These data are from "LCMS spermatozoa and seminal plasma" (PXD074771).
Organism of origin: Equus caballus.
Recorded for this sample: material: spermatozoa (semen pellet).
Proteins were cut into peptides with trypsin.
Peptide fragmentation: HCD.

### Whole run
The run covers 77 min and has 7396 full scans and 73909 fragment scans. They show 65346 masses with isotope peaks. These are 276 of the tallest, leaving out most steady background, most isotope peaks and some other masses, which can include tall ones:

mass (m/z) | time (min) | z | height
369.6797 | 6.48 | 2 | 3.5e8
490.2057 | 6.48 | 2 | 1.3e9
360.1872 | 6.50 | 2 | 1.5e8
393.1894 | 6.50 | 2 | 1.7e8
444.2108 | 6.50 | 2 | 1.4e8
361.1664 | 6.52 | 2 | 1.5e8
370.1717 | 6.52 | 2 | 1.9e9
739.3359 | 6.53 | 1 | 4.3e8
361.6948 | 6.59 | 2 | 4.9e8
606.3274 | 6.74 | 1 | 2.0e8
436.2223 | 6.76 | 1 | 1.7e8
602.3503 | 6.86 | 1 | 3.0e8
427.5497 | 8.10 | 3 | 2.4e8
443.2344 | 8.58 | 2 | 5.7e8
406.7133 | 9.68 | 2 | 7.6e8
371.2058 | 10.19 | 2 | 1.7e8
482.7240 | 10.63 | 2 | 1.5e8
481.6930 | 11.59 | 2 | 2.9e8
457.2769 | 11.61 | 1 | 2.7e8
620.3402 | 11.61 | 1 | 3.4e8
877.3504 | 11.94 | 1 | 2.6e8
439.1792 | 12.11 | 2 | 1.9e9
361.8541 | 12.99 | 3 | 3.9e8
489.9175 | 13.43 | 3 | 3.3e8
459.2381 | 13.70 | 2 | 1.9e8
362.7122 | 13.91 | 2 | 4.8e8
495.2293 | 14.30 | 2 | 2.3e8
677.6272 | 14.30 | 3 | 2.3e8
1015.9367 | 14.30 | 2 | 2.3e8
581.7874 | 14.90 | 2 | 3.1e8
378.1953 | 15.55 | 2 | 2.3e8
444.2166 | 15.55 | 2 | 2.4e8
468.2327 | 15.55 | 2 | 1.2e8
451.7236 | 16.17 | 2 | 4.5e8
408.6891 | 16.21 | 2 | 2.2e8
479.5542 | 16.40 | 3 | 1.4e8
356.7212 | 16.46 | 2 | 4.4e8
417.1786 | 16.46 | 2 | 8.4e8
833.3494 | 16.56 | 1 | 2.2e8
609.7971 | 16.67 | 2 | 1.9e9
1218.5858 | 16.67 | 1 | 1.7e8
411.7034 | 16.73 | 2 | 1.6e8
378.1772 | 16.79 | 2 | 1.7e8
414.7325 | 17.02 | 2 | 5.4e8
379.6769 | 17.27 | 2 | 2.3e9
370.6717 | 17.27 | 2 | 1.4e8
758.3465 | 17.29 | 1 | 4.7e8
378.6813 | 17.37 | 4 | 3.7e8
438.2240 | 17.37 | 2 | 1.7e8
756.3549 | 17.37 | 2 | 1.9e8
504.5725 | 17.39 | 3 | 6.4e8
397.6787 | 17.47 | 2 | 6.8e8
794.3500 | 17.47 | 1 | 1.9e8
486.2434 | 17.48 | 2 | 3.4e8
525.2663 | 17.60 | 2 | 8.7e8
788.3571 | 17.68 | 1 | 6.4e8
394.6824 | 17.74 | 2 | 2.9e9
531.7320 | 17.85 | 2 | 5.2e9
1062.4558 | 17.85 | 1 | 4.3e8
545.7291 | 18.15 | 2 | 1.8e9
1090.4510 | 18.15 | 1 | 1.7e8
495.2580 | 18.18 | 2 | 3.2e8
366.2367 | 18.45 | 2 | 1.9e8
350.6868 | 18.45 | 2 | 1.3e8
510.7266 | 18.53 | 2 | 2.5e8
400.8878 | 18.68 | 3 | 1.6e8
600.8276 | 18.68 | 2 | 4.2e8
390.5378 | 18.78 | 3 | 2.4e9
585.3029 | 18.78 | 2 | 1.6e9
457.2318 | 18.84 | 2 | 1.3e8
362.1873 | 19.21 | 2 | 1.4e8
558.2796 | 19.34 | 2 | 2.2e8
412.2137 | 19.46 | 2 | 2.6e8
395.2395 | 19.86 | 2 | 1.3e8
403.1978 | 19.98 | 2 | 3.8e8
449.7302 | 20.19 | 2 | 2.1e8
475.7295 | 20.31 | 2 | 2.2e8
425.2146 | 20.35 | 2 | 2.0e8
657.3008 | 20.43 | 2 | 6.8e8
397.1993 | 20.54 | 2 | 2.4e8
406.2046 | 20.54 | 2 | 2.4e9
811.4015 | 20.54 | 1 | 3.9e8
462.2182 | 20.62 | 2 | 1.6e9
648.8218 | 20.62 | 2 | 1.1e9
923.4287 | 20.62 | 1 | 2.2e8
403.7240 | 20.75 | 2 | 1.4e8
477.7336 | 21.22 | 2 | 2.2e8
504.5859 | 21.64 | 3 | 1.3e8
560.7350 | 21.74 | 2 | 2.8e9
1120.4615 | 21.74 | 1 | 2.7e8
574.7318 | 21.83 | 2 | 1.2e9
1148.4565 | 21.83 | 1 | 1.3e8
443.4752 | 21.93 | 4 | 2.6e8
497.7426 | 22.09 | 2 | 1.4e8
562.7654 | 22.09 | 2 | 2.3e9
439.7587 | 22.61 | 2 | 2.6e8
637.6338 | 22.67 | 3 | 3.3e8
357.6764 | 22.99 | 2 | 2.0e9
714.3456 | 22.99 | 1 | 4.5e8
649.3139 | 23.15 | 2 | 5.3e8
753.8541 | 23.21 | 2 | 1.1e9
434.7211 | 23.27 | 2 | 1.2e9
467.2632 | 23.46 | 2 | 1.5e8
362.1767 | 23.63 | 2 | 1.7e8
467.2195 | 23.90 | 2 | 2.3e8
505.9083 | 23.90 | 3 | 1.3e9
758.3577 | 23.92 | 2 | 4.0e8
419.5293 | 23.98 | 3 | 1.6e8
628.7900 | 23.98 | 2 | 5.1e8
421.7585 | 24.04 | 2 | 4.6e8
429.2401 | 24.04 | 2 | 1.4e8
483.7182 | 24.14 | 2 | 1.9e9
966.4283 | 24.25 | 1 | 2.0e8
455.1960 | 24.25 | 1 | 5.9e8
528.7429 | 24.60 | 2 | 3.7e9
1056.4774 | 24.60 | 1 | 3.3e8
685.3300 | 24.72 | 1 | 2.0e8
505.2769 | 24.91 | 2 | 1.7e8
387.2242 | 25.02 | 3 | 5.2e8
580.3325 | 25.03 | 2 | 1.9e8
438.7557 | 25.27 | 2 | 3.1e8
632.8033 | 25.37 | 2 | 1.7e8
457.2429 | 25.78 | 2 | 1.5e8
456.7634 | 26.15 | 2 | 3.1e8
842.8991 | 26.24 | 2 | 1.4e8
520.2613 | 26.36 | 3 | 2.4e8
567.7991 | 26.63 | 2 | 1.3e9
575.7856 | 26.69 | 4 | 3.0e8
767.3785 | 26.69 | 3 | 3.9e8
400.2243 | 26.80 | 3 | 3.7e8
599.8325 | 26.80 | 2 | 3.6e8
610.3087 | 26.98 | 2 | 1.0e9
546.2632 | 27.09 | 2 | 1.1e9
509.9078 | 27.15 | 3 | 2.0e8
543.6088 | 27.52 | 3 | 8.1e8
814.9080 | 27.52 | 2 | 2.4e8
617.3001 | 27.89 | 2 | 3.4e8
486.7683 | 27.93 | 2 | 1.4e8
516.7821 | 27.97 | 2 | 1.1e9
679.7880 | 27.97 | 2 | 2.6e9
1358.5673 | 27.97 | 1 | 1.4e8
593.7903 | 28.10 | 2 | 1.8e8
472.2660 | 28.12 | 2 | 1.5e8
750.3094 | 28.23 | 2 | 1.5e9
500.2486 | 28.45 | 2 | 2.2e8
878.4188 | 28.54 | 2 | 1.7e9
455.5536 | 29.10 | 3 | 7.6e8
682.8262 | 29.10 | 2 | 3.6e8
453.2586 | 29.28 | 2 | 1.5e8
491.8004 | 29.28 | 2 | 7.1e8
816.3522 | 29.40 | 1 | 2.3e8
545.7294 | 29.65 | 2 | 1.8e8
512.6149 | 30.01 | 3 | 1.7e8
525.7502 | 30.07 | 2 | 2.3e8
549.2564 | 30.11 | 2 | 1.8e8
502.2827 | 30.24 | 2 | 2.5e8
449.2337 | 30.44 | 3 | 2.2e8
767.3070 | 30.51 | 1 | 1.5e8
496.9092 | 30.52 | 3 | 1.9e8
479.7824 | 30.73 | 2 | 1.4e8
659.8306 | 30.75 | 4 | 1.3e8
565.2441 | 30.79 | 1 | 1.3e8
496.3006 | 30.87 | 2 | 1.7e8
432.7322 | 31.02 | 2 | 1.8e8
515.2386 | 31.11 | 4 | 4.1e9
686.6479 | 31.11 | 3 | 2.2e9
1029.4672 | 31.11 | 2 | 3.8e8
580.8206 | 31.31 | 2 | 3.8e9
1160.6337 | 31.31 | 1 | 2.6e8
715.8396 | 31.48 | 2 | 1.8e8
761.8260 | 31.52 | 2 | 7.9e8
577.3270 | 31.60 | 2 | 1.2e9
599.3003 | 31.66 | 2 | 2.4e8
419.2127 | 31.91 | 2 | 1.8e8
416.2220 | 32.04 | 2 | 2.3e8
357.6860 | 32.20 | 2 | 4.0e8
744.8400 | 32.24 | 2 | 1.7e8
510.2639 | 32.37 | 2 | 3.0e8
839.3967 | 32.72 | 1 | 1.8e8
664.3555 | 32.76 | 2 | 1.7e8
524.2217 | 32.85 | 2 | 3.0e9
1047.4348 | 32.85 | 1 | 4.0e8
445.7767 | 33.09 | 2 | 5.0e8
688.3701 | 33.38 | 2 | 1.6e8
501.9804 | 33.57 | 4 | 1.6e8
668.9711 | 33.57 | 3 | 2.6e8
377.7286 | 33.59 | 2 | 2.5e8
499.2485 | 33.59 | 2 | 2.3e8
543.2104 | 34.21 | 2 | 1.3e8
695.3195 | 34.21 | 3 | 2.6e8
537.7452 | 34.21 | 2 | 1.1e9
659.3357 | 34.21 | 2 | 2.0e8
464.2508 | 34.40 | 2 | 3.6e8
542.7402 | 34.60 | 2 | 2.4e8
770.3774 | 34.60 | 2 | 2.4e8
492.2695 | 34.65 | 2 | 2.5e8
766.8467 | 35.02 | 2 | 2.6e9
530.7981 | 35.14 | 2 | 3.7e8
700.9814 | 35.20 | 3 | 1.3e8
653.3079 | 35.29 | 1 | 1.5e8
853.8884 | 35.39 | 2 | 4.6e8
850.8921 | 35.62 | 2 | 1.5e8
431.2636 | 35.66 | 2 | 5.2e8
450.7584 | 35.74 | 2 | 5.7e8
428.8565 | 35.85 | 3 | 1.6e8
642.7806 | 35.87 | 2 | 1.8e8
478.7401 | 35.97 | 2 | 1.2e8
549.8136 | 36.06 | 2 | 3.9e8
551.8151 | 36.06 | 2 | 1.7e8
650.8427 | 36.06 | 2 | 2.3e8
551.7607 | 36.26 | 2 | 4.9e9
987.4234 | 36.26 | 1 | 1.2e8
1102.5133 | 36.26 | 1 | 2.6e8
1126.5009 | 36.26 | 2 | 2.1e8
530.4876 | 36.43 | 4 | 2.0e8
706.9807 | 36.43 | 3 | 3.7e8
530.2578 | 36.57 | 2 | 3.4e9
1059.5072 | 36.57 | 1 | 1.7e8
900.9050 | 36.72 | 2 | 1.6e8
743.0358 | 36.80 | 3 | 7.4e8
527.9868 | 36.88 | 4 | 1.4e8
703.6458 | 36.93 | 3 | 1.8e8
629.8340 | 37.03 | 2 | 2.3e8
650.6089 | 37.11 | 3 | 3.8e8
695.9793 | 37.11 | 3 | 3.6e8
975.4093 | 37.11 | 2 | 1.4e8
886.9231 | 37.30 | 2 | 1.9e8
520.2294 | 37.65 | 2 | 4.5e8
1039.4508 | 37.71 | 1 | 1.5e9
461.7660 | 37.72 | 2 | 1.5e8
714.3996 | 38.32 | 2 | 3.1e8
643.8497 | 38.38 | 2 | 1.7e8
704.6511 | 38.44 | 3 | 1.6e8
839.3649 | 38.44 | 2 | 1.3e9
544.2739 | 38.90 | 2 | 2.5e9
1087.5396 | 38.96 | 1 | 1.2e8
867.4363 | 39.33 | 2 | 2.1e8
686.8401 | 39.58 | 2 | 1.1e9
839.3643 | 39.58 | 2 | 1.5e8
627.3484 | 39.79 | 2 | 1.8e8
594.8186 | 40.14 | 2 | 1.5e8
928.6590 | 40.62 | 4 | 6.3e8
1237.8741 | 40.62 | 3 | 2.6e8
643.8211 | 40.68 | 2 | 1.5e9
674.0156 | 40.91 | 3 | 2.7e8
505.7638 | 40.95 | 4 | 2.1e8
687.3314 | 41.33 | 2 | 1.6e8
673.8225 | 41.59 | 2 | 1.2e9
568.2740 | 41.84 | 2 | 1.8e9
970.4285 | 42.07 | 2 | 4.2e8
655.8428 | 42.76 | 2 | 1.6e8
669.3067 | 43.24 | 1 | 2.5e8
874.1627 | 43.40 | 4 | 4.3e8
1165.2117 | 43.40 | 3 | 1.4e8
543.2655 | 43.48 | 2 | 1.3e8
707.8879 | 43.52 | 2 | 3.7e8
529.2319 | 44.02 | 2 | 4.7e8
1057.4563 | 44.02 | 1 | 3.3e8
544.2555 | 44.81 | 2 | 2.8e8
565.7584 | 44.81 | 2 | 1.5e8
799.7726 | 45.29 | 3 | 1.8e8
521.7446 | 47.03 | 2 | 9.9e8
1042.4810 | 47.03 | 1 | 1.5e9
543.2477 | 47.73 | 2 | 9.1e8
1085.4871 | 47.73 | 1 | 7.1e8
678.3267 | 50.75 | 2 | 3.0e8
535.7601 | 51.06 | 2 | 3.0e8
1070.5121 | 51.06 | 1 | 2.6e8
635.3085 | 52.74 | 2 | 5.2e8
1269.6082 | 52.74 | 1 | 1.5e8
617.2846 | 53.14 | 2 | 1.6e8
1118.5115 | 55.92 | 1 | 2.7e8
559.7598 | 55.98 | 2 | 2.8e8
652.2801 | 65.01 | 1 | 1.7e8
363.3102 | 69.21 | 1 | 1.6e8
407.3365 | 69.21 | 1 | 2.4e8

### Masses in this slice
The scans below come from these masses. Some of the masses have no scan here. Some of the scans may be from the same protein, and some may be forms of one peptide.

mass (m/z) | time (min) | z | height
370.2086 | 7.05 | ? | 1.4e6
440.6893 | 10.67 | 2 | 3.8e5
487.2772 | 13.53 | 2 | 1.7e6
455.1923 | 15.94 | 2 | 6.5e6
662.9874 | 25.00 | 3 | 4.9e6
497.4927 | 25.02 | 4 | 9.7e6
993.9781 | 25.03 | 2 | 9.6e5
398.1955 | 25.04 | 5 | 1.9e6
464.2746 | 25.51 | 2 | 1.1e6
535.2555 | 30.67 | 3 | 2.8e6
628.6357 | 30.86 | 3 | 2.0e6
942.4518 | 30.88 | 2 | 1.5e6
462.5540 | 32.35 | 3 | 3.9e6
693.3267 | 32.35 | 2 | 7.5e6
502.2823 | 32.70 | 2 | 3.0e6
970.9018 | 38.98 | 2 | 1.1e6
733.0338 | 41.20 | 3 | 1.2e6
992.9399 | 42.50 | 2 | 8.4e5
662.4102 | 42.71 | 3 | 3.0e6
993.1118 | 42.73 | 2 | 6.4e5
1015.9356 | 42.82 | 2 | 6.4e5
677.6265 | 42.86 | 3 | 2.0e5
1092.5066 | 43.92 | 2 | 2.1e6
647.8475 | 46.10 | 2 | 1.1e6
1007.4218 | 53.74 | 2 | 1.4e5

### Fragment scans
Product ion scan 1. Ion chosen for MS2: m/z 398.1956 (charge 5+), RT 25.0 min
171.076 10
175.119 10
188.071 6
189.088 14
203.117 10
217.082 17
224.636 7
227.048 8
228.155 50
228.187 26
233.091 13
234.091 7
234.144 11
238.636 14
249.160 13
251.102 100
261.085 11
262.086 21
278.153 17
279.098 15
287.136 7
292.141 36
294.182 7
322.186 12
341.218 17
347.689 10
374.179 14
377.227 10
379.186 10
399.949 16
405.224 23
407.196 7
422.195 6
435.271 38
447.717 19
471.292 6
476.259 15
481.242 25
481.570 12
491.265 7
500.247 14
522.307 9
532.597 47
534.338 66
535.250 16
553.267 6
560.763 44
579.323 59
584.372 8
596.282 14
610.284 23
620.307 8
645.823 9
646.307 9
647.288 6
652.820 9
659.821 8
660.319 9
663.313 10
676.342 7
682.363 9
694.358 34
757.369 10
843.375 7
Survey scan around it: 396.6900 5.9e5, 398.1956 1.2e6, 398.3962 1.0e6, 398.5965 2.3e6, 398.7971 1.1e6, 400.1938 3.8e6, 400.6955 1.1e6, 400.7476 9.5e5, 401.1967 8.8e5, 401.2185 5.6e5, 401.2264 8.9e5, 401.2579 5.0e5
Putative peptide: DYLPGHLAPEHHENVMK, confident
Source protein: Izumo sperm-oocyte fusion 1 (IZUMO1, A0A3Q2KUM8)
Ions assigned: a2 = 251.10, b2-H2O = 261.09, y2 = 278.15, b2 = 279.10, int. PGH = 292.14, int. HLA = 322.19, y9^3 = 374.18, y3 = 377.23, y6^2 = 379.19, int. LPGH = 405.22, y7^2 = 447.72, int. PGHLA = 476.26, y12^3 = 481.24, y4 = 491.27, y13^3 = 500.25, y14^3 = 532.60, y9^2 = 560.76, y10^2 = 596.28, y5 = 620.31, y11^2 = 652.82, y6 = 757.37

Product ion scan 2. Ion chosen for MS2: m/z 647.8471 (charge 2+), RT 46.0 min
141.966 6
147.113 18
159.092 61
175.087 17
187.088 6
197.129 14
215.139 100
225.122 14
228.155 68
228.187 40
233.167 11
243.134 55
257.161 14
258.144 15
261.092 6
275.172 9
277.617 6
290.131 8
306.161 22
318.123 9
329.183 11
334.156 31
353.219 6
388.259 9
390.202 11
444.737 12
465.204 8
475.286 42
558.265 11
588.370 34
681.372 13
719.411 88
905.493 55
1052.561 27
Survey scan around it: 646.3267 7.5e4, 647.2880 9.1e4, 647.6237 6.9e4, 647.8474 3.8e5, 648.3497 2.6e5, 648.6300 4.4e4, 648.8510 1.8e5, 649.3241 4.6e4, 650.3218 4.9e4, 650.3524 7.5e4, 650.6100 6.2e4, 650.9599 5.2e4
Putative peptide: ELFWMLSLQK, confident
Source protein: Izumo sperm-oocyte fusion 1 (IZUMO1, A0A3Q2KUM8)
Ions assigned: y1 = 147.11, imm W = 159.09, a2 = 215.14, b2-H2O = 225.12, b2 = 243.13, y2-H2O = 257.16, y2-NH3 = 258.14, y2 = 275.17, int. FW-CO = 306.16, int. SLQ = 329.18, int. FW = 334.16, y3 = 388.26, b3 = 390.20, y7-NH3^2 = 444.74, y4 = 475.29, b4-H2O = 558.27, y5 = 588.37, y6 = 719.41, y7 = 905.49, y8 = 1052.56

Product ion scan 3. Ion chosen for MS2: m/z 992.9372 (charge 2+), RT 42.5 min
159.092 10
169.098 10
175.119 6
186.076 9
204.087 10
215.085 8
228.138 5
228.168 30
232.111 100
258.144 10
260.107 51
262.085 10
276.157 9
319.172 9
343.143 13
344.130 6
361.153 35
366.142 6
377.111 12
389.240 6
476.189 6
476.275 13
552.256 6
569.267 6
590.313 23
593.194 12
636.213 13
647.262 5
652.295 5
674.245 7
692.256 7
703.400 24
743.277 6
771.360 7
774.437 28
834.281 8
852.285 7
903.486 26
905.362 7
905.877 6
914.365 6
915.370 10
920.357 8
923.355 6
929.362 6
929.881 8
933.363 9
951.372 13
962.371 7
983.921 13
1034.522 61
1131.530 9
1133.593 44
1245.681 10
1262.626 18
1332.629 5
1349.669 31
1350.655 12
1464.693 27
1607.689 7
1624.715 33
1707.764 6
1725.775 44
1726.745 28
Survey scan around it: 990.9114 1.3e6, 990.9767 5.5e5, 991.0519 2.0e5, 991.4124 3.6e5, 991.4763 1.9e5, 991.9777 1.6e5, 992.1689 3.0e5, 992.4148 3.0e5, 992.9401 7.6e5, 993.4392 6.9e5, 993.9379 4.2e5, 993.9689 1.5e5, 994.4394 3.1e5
Putative peptide: C(cam)VTC(cam)DSEVMEALNSLEK, confident
Source protein: Izumo sperm-oocyte fusion 1 (IZUMO1, A0A3Q2KUM8)
Ions assigned: a2 = 232.11, y2-H2O = 258.14, b2 = 260.11, int. TC(cam) = 262.09, y2 = 276.16, b3-H2O = 343.14, b3 = 361.15, int. TC(cam)D = 377.11, y3 = 389.24, y4 = 476.28, y5 = 590.31, b5 = 636.21, y6 = 703.40, y7 = 774.44, b7-H2O = 834.28, b7 = 852.29, y8 = 903.49, b8 = 951.37, prec-H2O^2 = 983.92, y9 = 1034.52, y10 = 1133.59, y11 = 1262.63, y12-NH3 = 1332.63, y12 = 1349.67, y13 = 1464.69, y14-NH3 = 1607.69, y14 = 1624.72, y15-H2O = 1707.76, y15 = 1725.78

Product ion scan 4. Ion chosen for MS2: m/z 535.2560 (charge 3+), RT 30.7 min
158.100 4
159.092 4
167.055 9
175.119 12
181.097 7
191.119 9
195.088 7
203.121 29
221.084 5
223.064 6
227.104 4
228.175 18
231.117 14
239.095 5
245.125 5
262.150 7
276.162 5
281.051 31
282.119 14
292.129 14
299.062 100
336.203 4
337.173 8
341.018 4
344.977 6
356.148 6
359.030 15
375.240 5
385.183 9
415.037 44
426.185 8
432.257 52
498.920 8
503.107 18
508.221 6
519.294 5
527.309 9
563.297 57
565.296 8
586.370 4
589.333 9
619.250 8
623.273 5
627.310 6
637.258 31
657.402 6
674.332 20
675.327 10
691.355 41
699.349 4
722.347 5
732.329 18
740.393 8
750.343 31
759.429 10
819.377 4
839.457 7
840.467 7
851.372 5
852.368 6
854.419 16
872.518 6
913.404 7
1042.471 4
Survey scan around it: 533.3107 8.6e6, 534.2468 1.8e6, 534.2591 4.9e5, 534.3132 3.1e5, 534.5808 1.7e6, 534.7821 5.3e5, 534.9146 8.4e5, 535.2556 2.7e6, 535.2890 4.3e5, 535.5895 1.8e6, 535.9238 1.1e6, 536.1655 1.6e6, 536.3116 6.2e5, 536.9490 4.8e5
Putative peptide: GHSPEEIYQMGLSR, confident
Source protein: L-amino-acid oxidase (IL4I1, A0A5F5PJ15)
Ions assigned: y1 = 175.12, b2 = 195.09, int. PE = 227.10, y2-NH3 = 245.13, y2 = 262.15, b3 = 282.12, int. YQ = 292.13, y6-H2O^2 = 337.17, int. PEE = 356.15, y3 = 375.24, y4 = 432.26, y5 = 563.30, b6-H2O = 619.25, b6 = 637.26, y6-NH3 = 674.33, y6 = 691.36, a7 = 722.35, b7-H2O = 732.33, b7 = 750.34, y7 = 854.42, b8 = 913.40

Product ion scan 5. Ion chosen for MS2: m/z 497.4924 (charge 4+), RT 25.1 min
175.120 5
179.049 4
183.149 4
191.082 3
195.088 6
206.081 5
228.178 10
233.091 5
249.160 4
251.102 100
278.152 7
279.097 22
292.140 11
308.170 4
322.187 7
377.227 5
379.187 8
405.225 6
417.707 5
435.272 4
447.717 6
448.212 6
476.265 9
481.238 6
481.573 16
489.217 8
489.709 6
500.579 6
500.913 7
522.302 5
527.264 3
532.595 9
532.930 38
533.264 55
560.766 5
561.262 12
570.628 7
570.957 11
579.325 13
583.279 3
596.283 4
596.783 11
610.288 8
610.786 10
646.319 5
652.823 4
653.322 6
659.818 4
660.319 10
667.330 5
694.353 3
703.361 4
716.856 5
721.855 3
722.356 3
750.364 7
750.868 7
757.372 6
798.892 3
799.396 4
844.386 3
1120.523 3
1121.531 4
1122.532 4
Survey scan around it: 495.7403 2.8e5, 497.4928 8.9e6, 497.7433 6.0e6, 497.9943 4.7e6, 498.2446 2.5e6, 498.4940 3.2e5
Same neutral mass as scan 1, at another charge and at about the same time. Recurring here: that scan's y6, y6^2, y7^2, y9^2, y10^2, y11^2, y12^3 and y14^3.
Putative peptide: DYLPGHLAPEHHENVMK, confident
Source protein: Izumo sperm-oocyte fusion 1 (IZUMO1, A0A3Q2KUM8)
Ions assigned: a2 = 251.10, y2 = 278.15, b2 = 279.10, int. PGH = 292.14, int. GHL = 308.17, int. HLA = 322.19, y3 = 377.23, y6^2 = 379.19, int. LPGH = 405.23, y7^2 = 447.72, int. PGHLA = 476.27, y12^3 = 481.24, y14^3 = 532.60, y9^2 = 560.77, y10^2 = 596.28, y11^2 = 652.82, y11^2 13C = 653.32, y6 = 757.37, y9 = 1120.52

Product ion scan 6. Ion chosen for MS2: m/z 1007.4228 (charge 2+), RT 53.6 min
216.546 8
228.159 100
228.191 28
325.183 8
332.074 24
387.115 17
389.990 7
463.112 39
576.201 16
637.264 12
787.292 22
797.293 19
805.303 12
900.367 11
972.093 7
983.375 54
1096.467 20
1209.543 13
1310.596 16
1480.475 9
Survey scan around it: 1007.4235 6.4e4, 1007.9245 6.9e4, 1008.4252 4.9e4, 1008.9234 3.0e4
Putative peptide: C(pyrocam)GMMLQTLIWC(cam)SNC(cam)EK, likely
Source protein: Izumo sperm-oocyte fusion 1 (IZUMO1, A0A3Q2KUM8), if the peptide is right
Ions assigned: b3 = 332.07, b4 = 463.11, b5 = 576.20, y5 = 637.26, b7-H2O = 787.29, y6 = 797.29, b7 = 805.30, y7 = 983.38, y8 = 1096.47, y9 = 1209.54, y10 = 1310.60

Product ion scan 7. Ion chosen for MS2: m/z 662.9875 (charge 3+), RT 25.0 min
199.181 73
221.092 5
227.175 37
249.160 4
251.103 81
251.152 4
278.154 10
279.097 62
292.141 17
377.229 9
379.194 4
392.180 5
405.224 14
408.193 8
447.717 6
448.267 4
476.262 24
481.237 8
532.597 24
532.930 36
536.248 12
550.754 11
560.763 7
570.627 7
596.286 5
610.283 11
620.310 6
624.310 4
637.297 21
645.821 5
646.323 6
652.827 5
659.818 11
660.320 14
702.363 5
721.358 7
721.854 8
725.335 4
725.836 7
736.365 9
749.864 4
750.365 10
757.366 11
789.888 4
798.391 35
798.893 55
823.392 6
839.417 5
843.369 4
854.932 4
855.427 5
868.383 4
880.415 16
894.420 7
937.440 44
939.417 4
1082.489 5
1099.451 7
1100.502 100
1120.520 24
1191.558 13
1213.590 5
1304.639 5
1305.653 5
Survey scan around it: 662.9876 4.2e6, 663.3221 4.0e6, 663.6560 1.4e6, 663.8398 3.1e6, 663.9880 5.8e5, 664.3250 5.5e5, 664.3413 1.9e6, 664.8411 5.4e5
The same neutral mass as scan 5, in a different charge state and at about the same time. The peaks in common include that scan's y2, y6, y7^2, y9, y9^2, y10^2, y11^2 and y14^3.
Putative peptide: DYLPGHLAPEHHENVMK, confident
Source protein: Izumo sperm-oocyte fusion 1 (IZUMO1, A0A3Q2KUM8)
Ions assigned: a2 = 251.10, y2 = 278.15, b2 = 279.10, int. PGH = 292.14, b3 = 392.18, int. LPGH = 405.22, y7^2 = 447.72, int. PGHLA = 476.26, y14^3 = 532.60, y14^3 13C = 532.93, y9^2 = 560.76, y10^2 = 596.29, y5 = 620.31, y11^2 = 652.83, y12^2 = 721.36, y12^2 13C = 721.85, y13^2 = 749.86, y6 = 757.37, y14^2 = 798.39, y14^2 13C = 798.89, y15^2 = 854.93, y15^2 13C = 855.43, y7 = 894.42, y9 = 1120.52, y10 = 1191.56, y11 = 1304.64, y11 13C = 1305.65
Likely interfering peptide: IIYGGSVTGATC(cam)K, charge 2, m/z 663.84; its peaks: b2 = 227.18, y3 = 408.19, y5 = 536.25, y6 = 637.30, y7 = 736.37, y9 = 880.42, y10 = 937.44, y11 = 1100.50, y12 = 1213.59

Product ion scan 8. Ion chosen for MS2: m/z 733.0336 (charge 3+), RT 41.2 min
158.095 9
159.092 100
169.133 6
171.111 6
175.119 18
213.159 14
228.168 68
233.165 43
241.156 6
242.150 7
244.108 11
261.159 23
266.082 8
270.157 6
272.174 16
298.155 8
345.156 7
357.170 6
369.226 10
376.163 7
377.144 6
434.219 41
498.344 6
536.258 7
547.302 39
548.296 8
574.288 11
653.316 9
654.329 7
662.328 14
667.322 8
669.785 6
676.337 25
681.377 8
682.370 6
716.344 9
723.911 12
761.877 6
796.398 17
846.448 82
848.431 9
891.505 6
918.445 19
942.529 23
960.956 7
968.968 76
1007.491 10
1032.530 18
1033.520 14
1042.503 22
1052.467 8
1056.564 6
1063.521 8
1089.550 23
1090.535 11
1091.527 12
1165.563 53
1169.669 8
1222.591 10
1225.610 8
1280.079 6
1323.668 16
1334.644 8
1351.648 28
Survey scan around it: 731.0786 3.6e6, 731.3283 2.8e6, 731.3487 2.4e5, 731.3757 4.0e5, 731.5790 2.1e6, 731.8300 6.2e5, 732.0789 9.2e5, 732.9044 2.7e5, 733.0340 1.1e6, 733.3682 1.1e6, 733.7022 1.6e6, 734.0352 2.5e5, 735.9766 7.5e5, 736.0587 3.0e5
Putative peptide: IFTYRDPNTGWIGELGAMR, confident
Source protein: L-amino-acid oxidase (IL4I1, A0A5F5PJ15)
Ions assigned: y1-NH3 = 158.10, imm W = 159.09, int. IG = 171.11, y1 = 175.12, a2 = 233.17, int. LGA = 242.15, int. GW = 244.11, b2 = 261.16, int. TGW = 345.16, y4 = 434.22, y5 = 547.30, b11-H2O^2 = 667.32, y6 = 676.34, b5 = 681.38, y7-NH3 = 716.34, b6 = 796.40, y8 = 846.45, y16^2 = 918.45, y17^2 = 968.97, b8 = 1007.49, y9 = 1032.53, y18^2 = 1042.50, y10 = 1089.55, b9-H2O = 1090.54, b10 = 1165.56, b11 = 1351.65

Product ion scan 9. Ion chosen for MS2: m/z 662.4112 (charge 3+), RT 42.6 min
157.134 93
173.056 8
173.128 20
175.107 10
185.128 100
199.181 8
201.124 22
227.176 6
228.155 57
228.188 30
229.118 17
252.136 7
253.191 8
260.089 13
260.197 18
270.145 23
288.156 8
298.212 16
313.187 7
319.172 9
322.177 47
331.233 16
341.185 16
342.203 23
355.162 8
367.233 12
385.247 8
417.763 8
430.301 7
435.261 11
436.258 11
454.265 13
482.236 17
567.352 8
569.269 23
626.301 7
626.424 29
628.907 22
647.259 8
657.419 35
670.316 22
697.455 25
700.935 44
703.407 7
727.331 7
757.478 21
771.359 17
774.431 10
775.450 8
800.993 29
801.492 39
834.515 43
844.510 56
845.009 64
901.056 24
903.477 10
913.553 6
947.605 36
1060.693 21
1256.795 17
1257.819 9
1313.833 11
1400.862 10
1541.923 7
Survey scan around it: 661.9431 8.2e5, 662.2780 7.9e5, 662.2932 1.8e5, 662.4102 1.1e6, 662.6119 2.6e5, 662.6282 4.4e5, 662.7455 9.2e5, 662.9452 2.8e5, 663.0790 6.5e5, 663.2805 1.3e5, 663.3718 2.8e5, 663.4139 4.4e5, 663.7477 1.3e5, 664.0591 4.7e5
Putative peptide: ALLSSLSGPVLLHAPVVALK, confident
Source protein: L-amino-acid oxidase (IL4I1, A0A5F5PJ15)
Ions assigned: a2 = 157.13, int. LS-CO = 173.13, b2 = 185.13, int. LL-CO = 199.18, int. LS = 201.12, int. LL = 227.18, y2 = 260.20, int. LSS-H2O = 270.15, int. LSS = 288.16, b3 = 298.21, y3 = 331.23, int. SGPV = 341.19, b4-H2O = 367.23, b4 = 385.25, y8^2 = 417.76, y4 = 430.30, b5-H2O = 454.27, b6-H2O = 567.35, y6 = 626.42, y12^2 = 628.91, y13^2 = 657.42, y7 = 697.46, y14^2 = 700.94, y15^2 = 757.48, y16^2 = 800.99, y16^2 13C = 801.49, y8 = 834.52, y17^2 = 844.51, y17^2 13C = 845.01, y18^2 = 901.06, y9 = 947.61, y10 = 1060.69, y13 = 1313.83, y14 = 1400.86

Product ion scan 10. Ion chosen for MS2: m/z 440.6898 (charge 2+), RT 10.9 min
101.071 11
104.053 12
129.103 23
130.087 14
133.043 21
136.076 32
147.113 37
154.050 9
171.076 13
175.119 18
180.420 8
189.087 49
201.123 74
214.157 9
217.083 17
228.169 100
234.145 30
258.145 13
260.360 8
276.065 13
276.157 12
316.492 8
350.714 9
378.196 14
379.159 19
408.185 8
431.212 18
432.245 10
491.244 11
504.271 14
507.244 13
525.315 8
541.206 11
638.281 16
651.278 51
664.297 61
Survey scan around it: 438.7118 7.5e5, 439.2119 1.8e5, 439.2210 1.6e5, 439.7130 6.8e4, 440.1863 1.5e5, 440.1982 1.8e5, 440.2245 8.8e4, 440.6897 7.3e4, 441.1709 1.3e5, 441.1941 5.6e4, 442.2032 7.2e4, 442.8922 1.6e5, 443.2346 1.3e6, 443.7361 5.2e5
Putative peptide: SEC(cam)DLEK, likely
Source protein: L-amino-acid oxidase (IL4I1, A0A5F5PJ15), if the peptide is right
Ions assigned: y1-H2O = 129.10, y1-NH3 = 130.09, imm C(cam) = 133.04, y1 = 147.11, a2 = 189.09, b2 = 217.08, y2-H2O = 258.15, y2 = 276.16, y4 = 504.27, y5 = 664.30

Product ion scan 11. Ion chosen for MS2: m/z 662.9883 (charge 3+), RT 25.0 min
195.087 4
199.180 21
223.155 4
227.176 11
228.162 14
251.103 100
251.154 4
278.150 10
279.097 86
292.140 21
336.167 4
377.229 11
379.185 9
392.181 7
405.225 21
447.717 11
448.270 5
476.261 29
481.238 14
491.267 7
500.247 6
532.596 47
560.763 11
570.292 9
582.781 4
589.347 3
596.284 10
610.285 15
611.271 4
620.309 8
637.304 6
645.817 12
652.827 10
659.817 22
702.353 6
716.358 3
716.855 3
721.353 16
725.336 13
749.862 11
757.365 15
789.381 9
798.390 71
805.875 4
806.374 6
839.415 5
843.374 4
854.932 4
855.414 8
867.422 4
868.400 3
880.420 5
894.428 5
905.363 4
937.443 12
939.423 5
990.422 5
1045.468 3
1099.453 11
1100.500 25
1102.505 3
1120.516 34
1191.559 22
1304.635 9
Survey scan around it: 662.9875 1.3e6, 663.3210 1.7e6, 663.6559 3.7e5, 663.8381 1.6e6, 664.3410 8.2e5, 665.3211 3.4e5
The same neutral mass as scan 1, at another charge and at about the same time. The peaks in common include that scan's y5, y6, y6^2, y7^2, y9^2, y10^2, y11^2 and y14^3.
Putative peptide: DYLPGHLAPEHHENVMK, confident
Source protein: Izumo sperm-oocyte fusion 1 (IZUMO1, A0A3Q2KUM8)
Ions assigned: int. GH = 195.09, a2 = 251.10, y2 = 278.15, b2 = 279.10, int. PGH = 292.14, y6^2 = 379.19, b3 = 392.18, int. LPGH = 405.23, y7^2 = 447.72, int. PGHLA = 476.26, y4 = 491.27, y14^3 = 532.60, y9^2 = 560.76, y15^3 = 570.29, y10^2 = 596.28, y5 = 620.31, y11^2 = 652.83, y12^2 = 721.35, y13^2 = 749.86, y6 = 757.37, y14-H2O^2 = 789.38, y14^2 = 798.39, b14^2 = 805.88, b14^2 13C = 806.37, y15^2 = 854.93, b15^2 = 855.41, b8 = 867.42, y7 = 894.43, y9-H2O = 1102.51, y9 = 1120.52, y10 = 1191.56, y11 = 1304.64

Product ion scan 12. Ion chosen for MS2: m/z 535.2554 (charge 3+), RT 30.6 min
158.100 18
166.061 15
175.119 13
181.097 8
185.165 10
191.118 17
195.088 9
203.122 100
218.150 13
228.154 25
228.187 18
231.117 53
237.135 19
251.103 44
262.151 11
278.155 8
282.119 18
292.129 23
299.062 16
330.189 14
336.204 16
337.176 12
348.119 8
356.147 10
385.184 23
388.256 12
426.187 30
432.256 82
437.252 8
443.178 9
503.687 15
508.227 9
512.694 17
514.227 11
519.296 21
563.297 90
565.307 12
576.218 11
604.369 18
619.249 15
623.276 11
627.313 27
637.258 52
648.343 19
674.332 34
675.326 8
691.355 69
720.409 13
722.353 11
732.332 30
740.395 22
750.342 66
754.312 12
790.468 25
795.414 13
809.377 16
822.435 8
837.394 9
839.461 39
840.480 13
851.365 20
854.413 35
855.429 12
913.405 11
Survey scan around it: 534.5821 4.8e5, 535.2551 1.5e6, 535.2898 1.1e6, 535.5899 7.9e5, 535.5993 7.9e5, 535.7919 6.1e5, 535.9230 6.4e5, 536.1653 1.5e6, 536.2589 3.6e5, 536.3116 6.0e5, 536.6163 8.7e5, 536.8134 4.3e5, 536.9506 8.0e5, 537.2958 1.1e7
Same precursor as scan 4 and at about the same time. Shared peaks include scan 4's b7, b8, y1, y2, y4, y5, y6 and y7.
Putative peptide: GHSPEEIYQMGLSR, confident
Source protein: L-amino-acid oxidase (IL4I1, A0A5F5PJ15)
Ions assigned: y1 = 175.12, b2 = 195.09, y2 = 262.15, b3 = 282.12, y6-H2O^2 = 337.18, int. PEE = 356.15, y4 = 432.26, int. SPEE = 443.18, y5 = 563.30, b6-H2O = 619.25, b6 = 637.26, y6-NH3 = 674.33, y6 = 691.36, b7-H2O = 732.33, b7 = 750.34, y7-NH3 = 837.39, y7 = 854.41, b8 = 913.41

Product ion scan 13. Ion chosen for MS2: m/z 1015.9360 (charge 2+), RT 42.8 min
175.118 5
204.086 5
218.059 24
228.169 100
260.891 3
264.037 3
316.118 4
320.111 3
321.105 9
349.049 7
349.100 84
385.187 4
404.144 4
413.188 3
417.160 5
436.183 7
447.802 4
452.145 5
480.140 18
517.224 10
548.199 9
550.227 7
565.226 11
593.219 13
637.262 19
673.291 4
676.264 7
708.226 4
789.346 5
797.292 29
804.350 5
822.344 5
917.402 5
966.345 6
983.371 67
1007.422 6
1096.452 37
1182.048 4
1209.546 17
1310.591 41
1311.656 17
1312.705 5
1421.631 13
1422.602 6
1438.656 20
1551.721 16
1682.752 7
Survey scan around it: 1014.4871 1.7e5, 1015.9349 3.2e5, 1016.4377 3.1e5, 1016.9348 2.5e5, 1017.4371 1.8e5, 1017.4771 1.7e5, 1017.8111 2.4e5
Putative peptide: C(cam)GMMLQTLIWC(cam)SNC(cam)EK, confident
Source protein: Izumo sperm-oocyte fusion 1 (IZUMO1, A0A3Q2KUM8)
Ions assigned: b2 = 218.06, int. GMM = 320.11, a3 = 321.11, b3 = 349.10, y3 = 436.18, a4 = 452.15, b4 = 480.14, y4 = 550.23, a5 = 565.23, b5 = 593.22, y5 = 637.26, y6 = 797.29, b7 = 822.34, b8-H2O = 917.40, y7-NH3 = 966.35, y7 = 983.37, prec-NH3^2 = 1007.42, y8 = 1096.45, y9 = 1209.55, y10 = 1310.59, y11-NH3 = 1421.63, y11 = 1438.66, y12 = 1551.72, y13 = 1682.75

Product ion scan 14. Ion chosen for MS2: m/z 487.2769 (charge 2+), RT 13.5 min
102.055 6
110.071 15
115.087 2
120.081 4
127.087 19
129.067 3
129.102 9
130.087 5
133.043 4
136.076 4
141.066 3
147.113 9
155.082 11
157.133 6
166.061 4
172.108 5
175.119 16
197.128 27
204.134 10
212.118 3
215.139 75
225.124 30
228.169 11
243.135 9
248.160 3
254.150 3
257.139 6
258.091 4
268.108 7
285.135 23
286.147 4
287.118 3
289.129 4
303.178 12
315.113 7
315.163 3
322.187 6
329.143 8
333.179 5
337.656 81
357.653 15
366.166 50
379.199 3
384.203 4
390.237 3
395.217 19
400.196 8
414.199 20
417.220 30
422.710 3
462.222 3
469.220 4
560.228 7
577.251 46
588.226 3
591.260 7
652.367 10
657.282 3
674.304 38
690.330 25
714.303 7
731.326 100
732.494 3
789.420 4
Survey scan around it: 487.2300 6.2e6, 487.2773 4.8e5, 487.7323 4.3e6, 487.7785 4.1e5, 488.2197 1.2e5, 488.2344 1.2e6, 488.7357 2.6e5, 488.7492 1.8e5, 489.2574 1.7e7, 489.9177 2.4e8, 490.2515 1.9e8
Putative peptide: ALHYVAATK, probable
Source protein: L-amino-acid oxidase (IL4I1, A0A5F5PJ15)
Ions assigned: imm H = 110.07, y1-H2O = 129.10, y1-NH3 = 130.09, imm Y = 136.08, y1 = 147.11, a2 = 157.13, y2 = 248.16, b3 = 322.19, y4 = 390.24, y7^2 = 395.22, y6 = 652.37, y7 = 789.42
Likely interfering peptide: ELGPC(cam)NQR, charge 2, m/z 487.23; its peaks: y1 = 175.12, b2 = 243.14, y2 = 303.18, y3 = 417.22, y4 = 577.25, y5 = 674.30, y6 = 731.33

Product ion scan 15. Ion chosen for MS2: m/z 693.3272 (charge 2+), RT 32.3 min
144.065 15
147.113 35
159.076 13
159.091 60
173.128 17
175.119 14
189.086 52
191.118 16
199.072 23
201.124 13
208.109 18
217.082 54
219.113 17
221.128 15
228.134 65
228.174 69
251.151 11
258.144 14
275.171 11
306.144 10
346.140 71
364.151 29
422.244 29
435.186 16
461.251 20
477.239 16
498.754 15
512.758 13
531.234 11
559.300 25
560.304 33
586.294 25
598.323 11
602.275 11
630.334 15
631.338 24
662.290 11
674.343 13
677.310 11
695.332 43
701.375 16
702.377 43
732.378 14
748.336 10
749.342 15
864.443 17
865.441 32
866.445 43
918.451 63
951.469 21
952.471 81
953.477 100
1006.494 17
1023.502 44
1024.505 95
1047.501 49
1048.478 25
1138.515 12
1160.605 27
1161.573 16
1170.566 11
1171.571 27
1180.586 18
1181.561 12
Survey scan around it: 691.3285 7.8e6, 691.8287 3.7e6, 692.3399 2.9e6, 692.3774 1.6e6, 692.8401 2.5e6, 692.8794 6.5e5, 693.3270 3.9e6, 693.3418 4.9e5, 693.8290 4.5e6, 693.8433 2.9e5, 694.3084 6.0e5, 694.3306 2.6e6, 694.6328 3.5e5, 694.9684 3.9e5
Putative peptide: DTFASYAAHFQK, confident
Source protein: Izumo sperm-oocyte fusion 1 (IZUMO1, A0A3Q2KUM8)
Ions assigned: y1 = 147.11, a2 = 189.09, b2-H2O = 199.07, b2 = 217.08, y2-NH3 = 258.14, y2 = 275.17, int. FAS = 306.14, b3-H2O = 346.14, b3 = 364.15, y3 = 422.24, b4 = 435.19, y4 = 559.30, y5 = 630.33, y6 = 701.38, y7 = 864.44, y8 = 951.47

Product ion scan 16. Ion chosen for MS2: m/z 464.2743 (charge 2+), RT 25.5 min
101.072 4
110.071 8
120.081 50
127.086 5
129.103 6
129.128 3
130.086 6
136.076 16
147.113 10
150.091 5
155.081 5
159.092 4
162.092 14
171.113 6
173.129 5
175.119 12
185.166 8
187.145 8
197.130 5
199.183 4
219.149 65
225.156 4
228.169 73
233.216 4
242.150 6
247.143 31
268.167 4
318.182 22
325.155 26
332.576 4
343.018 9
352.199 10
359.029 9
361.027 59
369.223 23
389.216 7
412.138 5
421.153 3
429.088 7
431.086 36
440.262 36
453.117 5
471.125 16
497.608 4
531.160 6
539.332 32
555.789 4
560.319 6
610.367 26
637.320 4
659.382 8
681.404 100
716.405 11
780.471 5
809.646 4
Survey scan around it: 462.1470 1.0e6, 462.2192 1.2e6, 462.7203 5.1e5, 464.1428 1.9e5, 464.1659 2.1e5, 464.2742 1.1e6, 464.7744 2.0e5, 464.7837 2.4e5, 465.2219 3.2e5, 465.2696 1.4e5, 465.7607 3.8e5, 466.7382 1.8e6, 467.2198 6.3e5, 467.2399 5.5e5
Putative peptide: FVAAVAPPR, confident
Source protein: Alpha-1,6-mannosyl-glycoprotein 2-beta-N-acetylglucosaminyltransferase (MGAT2, A0A9L0RVZ5)
Ions assigned: imm F = 120.08, int. VA = 171.11, y1 = 175.12, a2 = 219.15, int. VAA = 242.15, b2 = 247.14, int. VAP = 268.17, b3 = 318.18, y3-NH3 = 352.20, y3 = 369.22, b4 = 389.22, y4 = 440.26, y5 = 539.33, y6 = 610.37, y7 = 681.40, y8 = 780.47

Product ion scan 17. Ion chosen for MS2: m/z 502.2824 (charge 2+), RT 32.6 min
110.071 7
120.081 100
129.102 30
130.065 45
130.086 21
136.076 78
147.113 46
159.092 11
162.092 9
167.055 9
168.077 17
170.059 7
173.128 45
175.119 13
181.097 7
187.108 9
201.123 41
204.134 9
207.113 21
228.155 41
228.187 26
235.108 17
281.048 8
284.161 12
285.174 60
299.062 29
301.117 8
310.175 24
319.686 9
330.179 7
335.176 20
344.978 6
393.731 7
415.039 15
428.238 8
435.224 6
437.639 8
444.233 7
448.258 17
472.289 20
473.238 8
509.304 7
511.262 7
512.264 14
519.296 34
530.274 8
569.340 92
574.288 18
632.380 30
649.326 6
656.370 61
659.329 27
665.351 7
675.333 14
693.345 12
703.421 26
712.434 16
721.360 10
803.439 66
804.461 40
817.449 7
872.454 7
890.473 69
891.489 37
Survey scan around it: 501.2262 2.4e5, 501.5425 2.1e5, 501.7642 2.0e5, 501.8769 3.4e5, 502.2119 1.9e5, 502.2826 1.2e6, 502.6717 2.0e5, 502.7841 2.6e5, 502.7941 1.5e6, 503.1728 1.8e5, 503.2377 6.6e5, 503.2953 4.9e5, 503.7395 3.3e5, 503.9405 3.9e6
Putative peptide: ISFSPPLSR, confident
Source protein: L-amino-acid oxidase (IL4I1, A0A5F5PJ15)
Ions assigned: imm F = 120.08, a2 = 173.13, y1 = 175.12, b2 = 201.12, y5^2 = 285.17, y6-H2O^2 = 319.69, b3-H2O = 330.18, b4 = 435.22, y4 = 472.29, y5 = 569.34, y6 = 656.37, y7 = 803.44, y8-H2O = 872.45, y8 = 890.47

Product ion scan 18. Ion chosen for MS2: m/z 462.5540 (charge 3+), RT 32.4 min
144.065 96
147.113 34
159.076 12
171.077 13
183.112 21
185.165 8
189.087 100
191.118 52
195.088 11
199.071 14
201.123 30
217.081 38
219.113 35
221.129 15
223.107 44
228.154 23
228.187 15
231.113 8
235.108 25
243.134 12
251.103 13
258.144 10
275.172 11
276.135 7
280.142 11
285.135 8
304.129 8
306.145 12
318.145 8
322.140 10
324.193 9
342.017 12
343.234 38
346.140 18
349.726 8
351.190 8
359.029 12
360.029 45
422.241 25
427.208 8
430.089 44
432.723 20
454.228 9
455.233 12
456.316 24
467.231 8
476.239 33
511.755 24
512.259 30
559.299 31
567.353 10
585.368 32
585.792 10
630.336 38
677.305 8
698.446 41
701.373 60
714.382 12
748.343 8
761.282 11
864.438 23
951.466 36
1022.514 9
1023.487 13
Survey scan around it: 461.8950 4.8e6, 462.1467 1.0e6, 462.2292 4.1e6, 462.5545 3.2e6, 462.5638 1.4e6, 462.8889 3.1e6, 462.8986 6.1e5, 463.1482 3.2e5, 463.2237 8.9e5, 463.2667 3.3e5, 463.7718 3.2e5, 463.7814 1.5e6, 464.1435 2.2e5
Same neutral mass as scan 15, at another charge and at about the same time. The peaks in common include that scan's y1, y2, y3, y4, y5, y6, y7 and y8.
Putative peptide: DTFASYAAHFQK, confident
Source protein: Izumo sperm-oocyte fusion 1 (IZUMO1, A0A3Q2KUM8)
Ions assigned: y1 = 147.11, a2 = 189.09, b2-H2O = 199.07, b2 = 217.08, y2-NH3 = 258.14, y2 = 275.17, int. AAH = 280.14, int. ASY-H2O = 304.13, int. FAS = 306.15, int. ASY = 322.14, b3-H2O = 346.14, y6^2 = 351.19, y3 = 422.24, int. AAHF = 427.21, y7^2 = 432.72, y8-H2O^2 = 467.23, y8^2 = 476.24, y9^2 = 511.76, y9^2 13C = 512.26, y4 = 559.30, y5 = 630.34, y6 = 701.37, y7 = 864.44, y8 = 951.47, y9 = 1022.51

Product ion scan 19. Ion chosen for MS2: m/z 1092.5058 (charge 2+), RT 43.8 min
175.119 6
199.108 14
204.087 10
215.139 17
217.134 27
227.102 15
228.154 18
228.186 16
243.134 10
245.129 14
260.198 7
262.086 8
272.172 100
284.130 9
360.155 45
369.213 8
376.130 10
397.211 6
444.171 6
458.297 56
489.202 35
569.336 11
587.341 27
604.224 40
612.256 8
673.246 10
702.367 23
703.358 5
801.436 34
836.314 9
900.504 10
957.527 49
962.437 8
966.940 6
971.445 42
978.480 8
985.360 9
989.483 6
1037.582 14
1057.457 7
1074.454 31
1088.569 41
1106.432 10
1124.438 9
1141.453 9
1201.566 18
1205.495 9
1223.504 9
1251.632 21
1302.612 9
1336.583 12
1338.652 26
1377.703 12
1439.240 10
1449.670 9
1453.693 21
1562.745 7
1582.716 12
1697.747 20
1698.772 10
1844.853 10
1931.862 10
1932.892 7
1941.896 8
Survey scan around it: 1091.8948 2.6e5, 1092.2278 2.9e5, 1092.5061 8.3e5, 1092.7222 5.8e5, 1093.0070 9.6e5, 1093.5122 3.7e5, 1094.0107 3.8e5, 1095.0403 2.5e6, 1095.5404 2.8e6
Putative peptide: ELPFDEDSYMGVVDEPTLK, confident
Source protein: Izumo sperm-oocyte fusion 1 (IZUMO1, A0A3Q2KUM8)
Ions assigned: int. PT = 199.11, a2 = 215.14, int. PF-CO = 217.13, int. EP = 227.10, b2 = 243.13, int. PF = 245.13, y2 = 260.20, int. PFD = 360.16, y4 = 458.30, int. PFDE = 489.20, y5-H2O = 569.34, y5 = 587.34, int. PFDED = 604.22, y6 = 702.37, y7 = 801.44, y8 = 900.50, y9 = 957.53, y17-H2O^2 = 962.44, y17^2 = 971.45, y10 = 1088.57, y11 = 1251.63, y12 = 1338.65, y13 = 1453.69, y15 = 1697.75, y17 = 1941.90

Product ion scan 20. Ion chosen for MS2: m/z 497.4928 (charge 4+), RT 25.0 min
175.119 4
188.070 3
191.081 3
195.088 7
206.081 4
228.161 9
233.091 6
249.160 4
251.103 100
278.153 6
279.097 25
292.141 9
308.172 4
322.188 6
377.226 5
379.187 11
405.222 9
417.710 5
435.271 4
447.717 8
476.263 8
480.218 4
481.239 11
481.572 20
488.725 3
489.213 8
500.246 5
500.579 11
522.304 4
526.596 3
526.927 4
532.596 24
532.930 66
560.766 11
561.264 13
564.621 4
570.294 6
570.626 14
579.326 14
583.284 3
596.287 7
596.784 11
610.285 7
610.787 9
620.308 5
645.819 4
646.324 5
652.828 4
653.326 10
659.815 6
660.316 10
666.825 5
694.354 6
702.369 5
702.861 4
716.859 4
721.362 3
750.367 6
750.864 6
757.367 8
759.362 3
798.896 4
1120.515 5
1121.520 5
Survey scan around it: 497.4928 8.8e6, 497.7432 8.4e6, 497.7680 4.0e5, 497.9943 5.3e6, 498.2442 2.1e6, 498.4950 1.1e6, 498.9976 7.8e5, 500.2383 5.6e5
Same neutral mass as scan 1, in a different charge state and at about the same time. The peaks in common include scan 1's y6^2, y7^2, y9^2, y10^2, y11^2, y12^3, y13^3 and y14^3.
Putative peptide: DYLPGHLAPEHHENVMK, confident
Source protein: Izumo sperm-oocyte fusion 1 (IZUMO1, A0A3Q2KUM8)
Ions assigned: a2 = 251.10, y2 = 278.15, b2 = 279.10, int. PGH = 292.14, int. GHL = 308.17, int. HLA = 322.19, y3 = 377.23, y6^2 = 379.19, int. LPGH = 405.22, y7^2 = 447.72, int. PGHLA = 476.26, int. HENV = 480.22, y12^3 = 481.24, y13^3 = 500.25, y14^3 = 532.60, y9^2 = 560.77, y9^2 13C = 561.26, y15^3 = 570.29, y10^2 = 596.29, y5 = 620.31, y11^2 = 652.83, y12^2 = 721.36, y6 = 757.37, y9 = 1120.52, y9 13C = 1121.52

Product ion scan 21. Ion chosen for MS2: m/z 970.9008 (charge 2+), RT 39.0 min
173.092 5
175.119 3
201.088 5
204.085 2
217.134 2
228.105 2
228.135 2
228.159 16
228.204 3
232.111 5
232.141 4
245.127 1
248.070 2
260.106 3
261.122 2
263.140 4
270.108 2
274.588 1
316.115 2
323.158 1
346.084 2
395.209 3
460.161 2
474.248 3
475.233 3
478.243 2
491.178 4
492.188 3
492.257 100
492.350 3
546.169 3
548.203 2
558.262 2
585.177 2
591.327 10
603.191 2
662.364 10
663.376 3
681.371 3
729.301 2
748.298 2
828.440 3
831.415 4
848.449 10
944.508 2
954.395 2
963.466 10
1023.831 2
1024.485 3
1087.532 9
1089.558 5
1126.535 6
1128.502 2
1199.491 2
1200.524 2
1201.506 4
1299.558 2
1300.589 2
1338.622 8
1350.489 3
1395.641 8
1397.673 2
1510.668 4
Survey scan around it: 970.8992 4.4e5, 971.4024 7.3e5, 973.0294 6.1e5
Putative peptide: AEDDDGPDYDWAVPYGR, confident
Source protein: L-amino-acid oxidase (IL4I1, A0A5F5PJ15)
Ions assigned: a2 = 173.09, y1 = 175.12, b2 = 201.09, y2 = 232.14, int. PY = 261.12, int. DGP = 270.11, b3 = 316.12, y3 = 395.21, y4-H2O = 474.25, y4-NH3 = 475.23, int. PDYD = 491.18, y4 = 492.26, b5 = 546.17, b6-H2O = 585.18, y5 = 591.33, b6 = 603.19, y6 = 662.36, int. PDYDWA = 748.30, y7-NH3 = 831.42, y7 = 848.45, y8 = 963.47, y9 = 1126.54, y11 = 1338.62, b12 = 1350.49, y12 = 1395.64, y13 = 1510.67

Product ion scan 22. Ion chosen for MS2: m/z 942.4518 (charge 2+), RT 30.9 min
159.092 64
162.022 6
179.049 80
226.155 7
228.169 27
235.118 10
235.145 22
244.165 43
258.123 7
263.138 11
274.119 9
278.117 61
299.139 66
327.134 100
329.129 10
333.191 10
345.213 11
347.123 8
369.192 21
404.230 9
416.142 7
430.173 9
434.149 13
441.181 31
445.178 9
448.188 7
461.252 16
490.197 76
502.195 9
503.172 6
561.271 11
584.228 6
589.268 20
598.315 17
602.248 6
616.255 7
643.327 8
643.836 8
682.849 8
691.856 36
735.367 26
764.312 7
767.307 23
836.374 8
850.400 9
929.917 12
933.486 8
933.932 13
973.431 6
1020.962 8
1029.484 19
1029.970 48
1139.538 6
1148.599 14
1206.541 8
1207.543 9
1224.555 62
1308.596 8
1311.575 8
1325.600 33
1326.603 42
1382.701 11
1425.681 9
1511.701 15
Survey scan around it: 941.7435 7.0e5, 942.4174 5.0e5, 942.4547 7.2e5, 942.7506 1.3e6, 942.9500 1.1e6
Putative peptide: WAEDPHSQGGFVVETPK, confident
Source protein: L-amino-acid oxidase (IL4I1, A0A5F5PJ15)
Ions assigned: imm W = 159.09, y2-H2O = 226.16, y2 = 244.17, b2 = 258.12, y3 = 345.21, b4 = 502.20, y12^2 = 643.33, y13-H2O^2 = 682.85, y13^2 = 691.86, prec-NH3^2 = 933.93, y11 = 1148.60, b12 = 1311.58, y13 = 1382.70

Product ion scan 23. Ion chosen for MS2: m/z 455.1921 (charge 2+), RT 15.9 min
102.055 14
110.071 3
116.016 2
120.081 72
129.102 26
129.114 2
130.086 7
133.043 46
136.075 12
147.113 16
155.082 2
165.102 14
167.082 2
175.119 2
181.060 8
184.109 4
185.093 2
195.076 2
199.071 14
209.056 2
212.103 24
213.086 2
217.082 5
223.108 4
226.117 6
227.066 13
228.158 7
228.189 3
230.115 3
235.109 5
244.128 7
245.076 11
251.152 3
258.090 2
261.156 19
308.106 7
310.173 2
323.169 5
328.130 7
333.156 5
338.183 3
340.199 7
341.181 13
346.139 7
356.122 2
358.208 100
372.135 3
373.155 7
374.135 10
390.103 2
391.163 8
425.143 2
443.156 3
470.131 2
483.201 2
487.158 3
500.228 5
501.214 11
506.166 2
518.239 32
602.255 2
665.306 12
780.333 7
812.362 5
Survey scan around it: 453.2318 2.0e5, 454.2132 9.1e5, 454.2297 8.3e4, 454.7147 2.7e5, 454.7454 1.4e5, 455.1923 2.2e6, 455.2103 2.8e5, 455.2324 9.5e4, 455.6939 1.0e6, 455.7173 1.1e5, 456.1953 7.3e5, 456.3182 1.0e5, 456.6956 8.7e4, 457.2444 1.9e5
Putative peptide: EDFC(cam)PNK, confident
Source protein: Izumo sperm-oocyte fusion 1 (IZUMO1, A0A3Q2KUM8)
Ions assigned: a1 = 102.06, imm F = 120.08, y1-H2O = 129.10, y1-NH3 = 130.09, imm C(cam) = 133.04, y1 = 147.11, int. PN-CO = 184.11, int. PN = 212.10, a2 = 217.08, b2-H2O = 227.07, y2-NH3 = 244.13, b2 = 245.08, int. C(cam)P = 258.09, y2 = 261.16, int. FC(cam) = 308.11, y5^2 = 333.16, y3-H2O = 340.20, y3-NH3 = 341.18, y3 = 358.21, int. C(cam)PN = 372.14, b3-H2O = 374.14, y4-H2O = 500.23, y4-NH3 = 501.21, y4 = 518.24, y5 = 665.31, y6 = 780.33

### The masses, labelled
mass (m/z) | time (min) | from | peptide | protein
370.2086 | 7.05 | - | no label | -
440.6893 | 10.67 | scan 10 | SEC(cam)DLEK (uncertain) | IL4I1, if the peptide is right
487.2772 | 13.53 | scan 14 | ALHYVAATK | IL4I1
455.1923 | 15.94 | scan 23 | EDFC(cam)PNK | IZUMO1
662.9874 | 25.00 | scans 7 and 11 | DYLPGHLAPEHHENVMK | IZUMO1
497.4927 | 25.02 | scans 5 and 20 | DYLPGHLAPEHHENVMK | IZUMO1
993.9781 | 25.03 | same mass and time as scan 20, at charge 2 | DYLPGHLAPEHHENVMK | IZUMO1
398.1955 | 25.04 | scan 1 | DYLPGHLAPEHHENVMK | IZUMO1
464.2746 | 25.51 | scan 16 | FVAAVAPPR | MGAT2
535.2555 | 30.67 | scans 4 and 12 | GHSPEEIYQMGLSR | IL4I1
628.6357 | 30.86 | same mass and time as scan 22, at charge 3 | WAEDPHSQGGFVVETPK | IL4I1
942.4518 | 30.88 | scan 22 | WAEDPHSQGGFVVETPK | IL4I1
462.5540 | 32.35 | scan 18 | DTFASYAAHFQK | IZUMO1
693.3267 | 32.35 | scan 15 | DTFASYAAHFQK | IZUMO1
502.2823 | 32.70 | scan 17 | ISFSPPLSR | IL4I1
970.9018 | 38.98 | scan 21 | AEDDDGPDYDWAVPYGR | IL4I1
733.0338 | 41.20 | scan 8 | IFTYRDPNTGWIGELGAMR | IL4I1
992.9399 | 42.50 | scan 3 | C(cam)VTC(cam)DSEVMEALNSLEK | IZUMO1
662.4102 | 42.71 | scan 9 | ALLSSLSGPVLLHAPVVALK | IL4I1
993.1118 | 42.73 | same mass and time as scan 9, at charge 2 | ALLSSLSGPVLLHAPVVALK | IL4I1
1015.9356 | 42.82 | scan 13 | C(cam)GMMLQTLIWC(cam)SNC(cam)EK | IZUMO1
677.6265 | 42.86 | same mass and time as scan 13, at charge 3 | C(cam)GMMLQTLIWC(cam)SNC(cam)EK | IZUMO1
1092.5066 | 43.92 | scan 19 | ELPFDEDSYMGVVDEPTLK | IZUMO1
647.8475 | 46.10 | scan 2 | ELFWMLSLQK | IZUMO1
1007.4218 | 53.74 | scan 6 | C(pyrocam)GMMLQTLIWC(cam)SNC(cam)EK (uncertain) | IZUMO1, if the peptide is right

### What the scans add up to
- Scans 1, 2, 3, 5, 7, 11, 13, 15, 18, 19, 20 and 23: 7 peptides of Izumo sperm-oocyte fusion 1 (IZUMO1, A0A3Q2KUM8). These scans cover residues 22-55, 66-84 and 110-154 of its 358 residues. Scan 6 may belong here too.
- Scans 4, 8, 9, 12, 14, 17, 21 and 22: 7 peptides of L-amino-acid oxidase (IL4I1, A0A5F5PJ15). These scans cover residues 120-138, 198-211, 294-313, 352-360, 368-376, 466-482 and 486-502 of its 581 residues. Scan 10 may belong here too.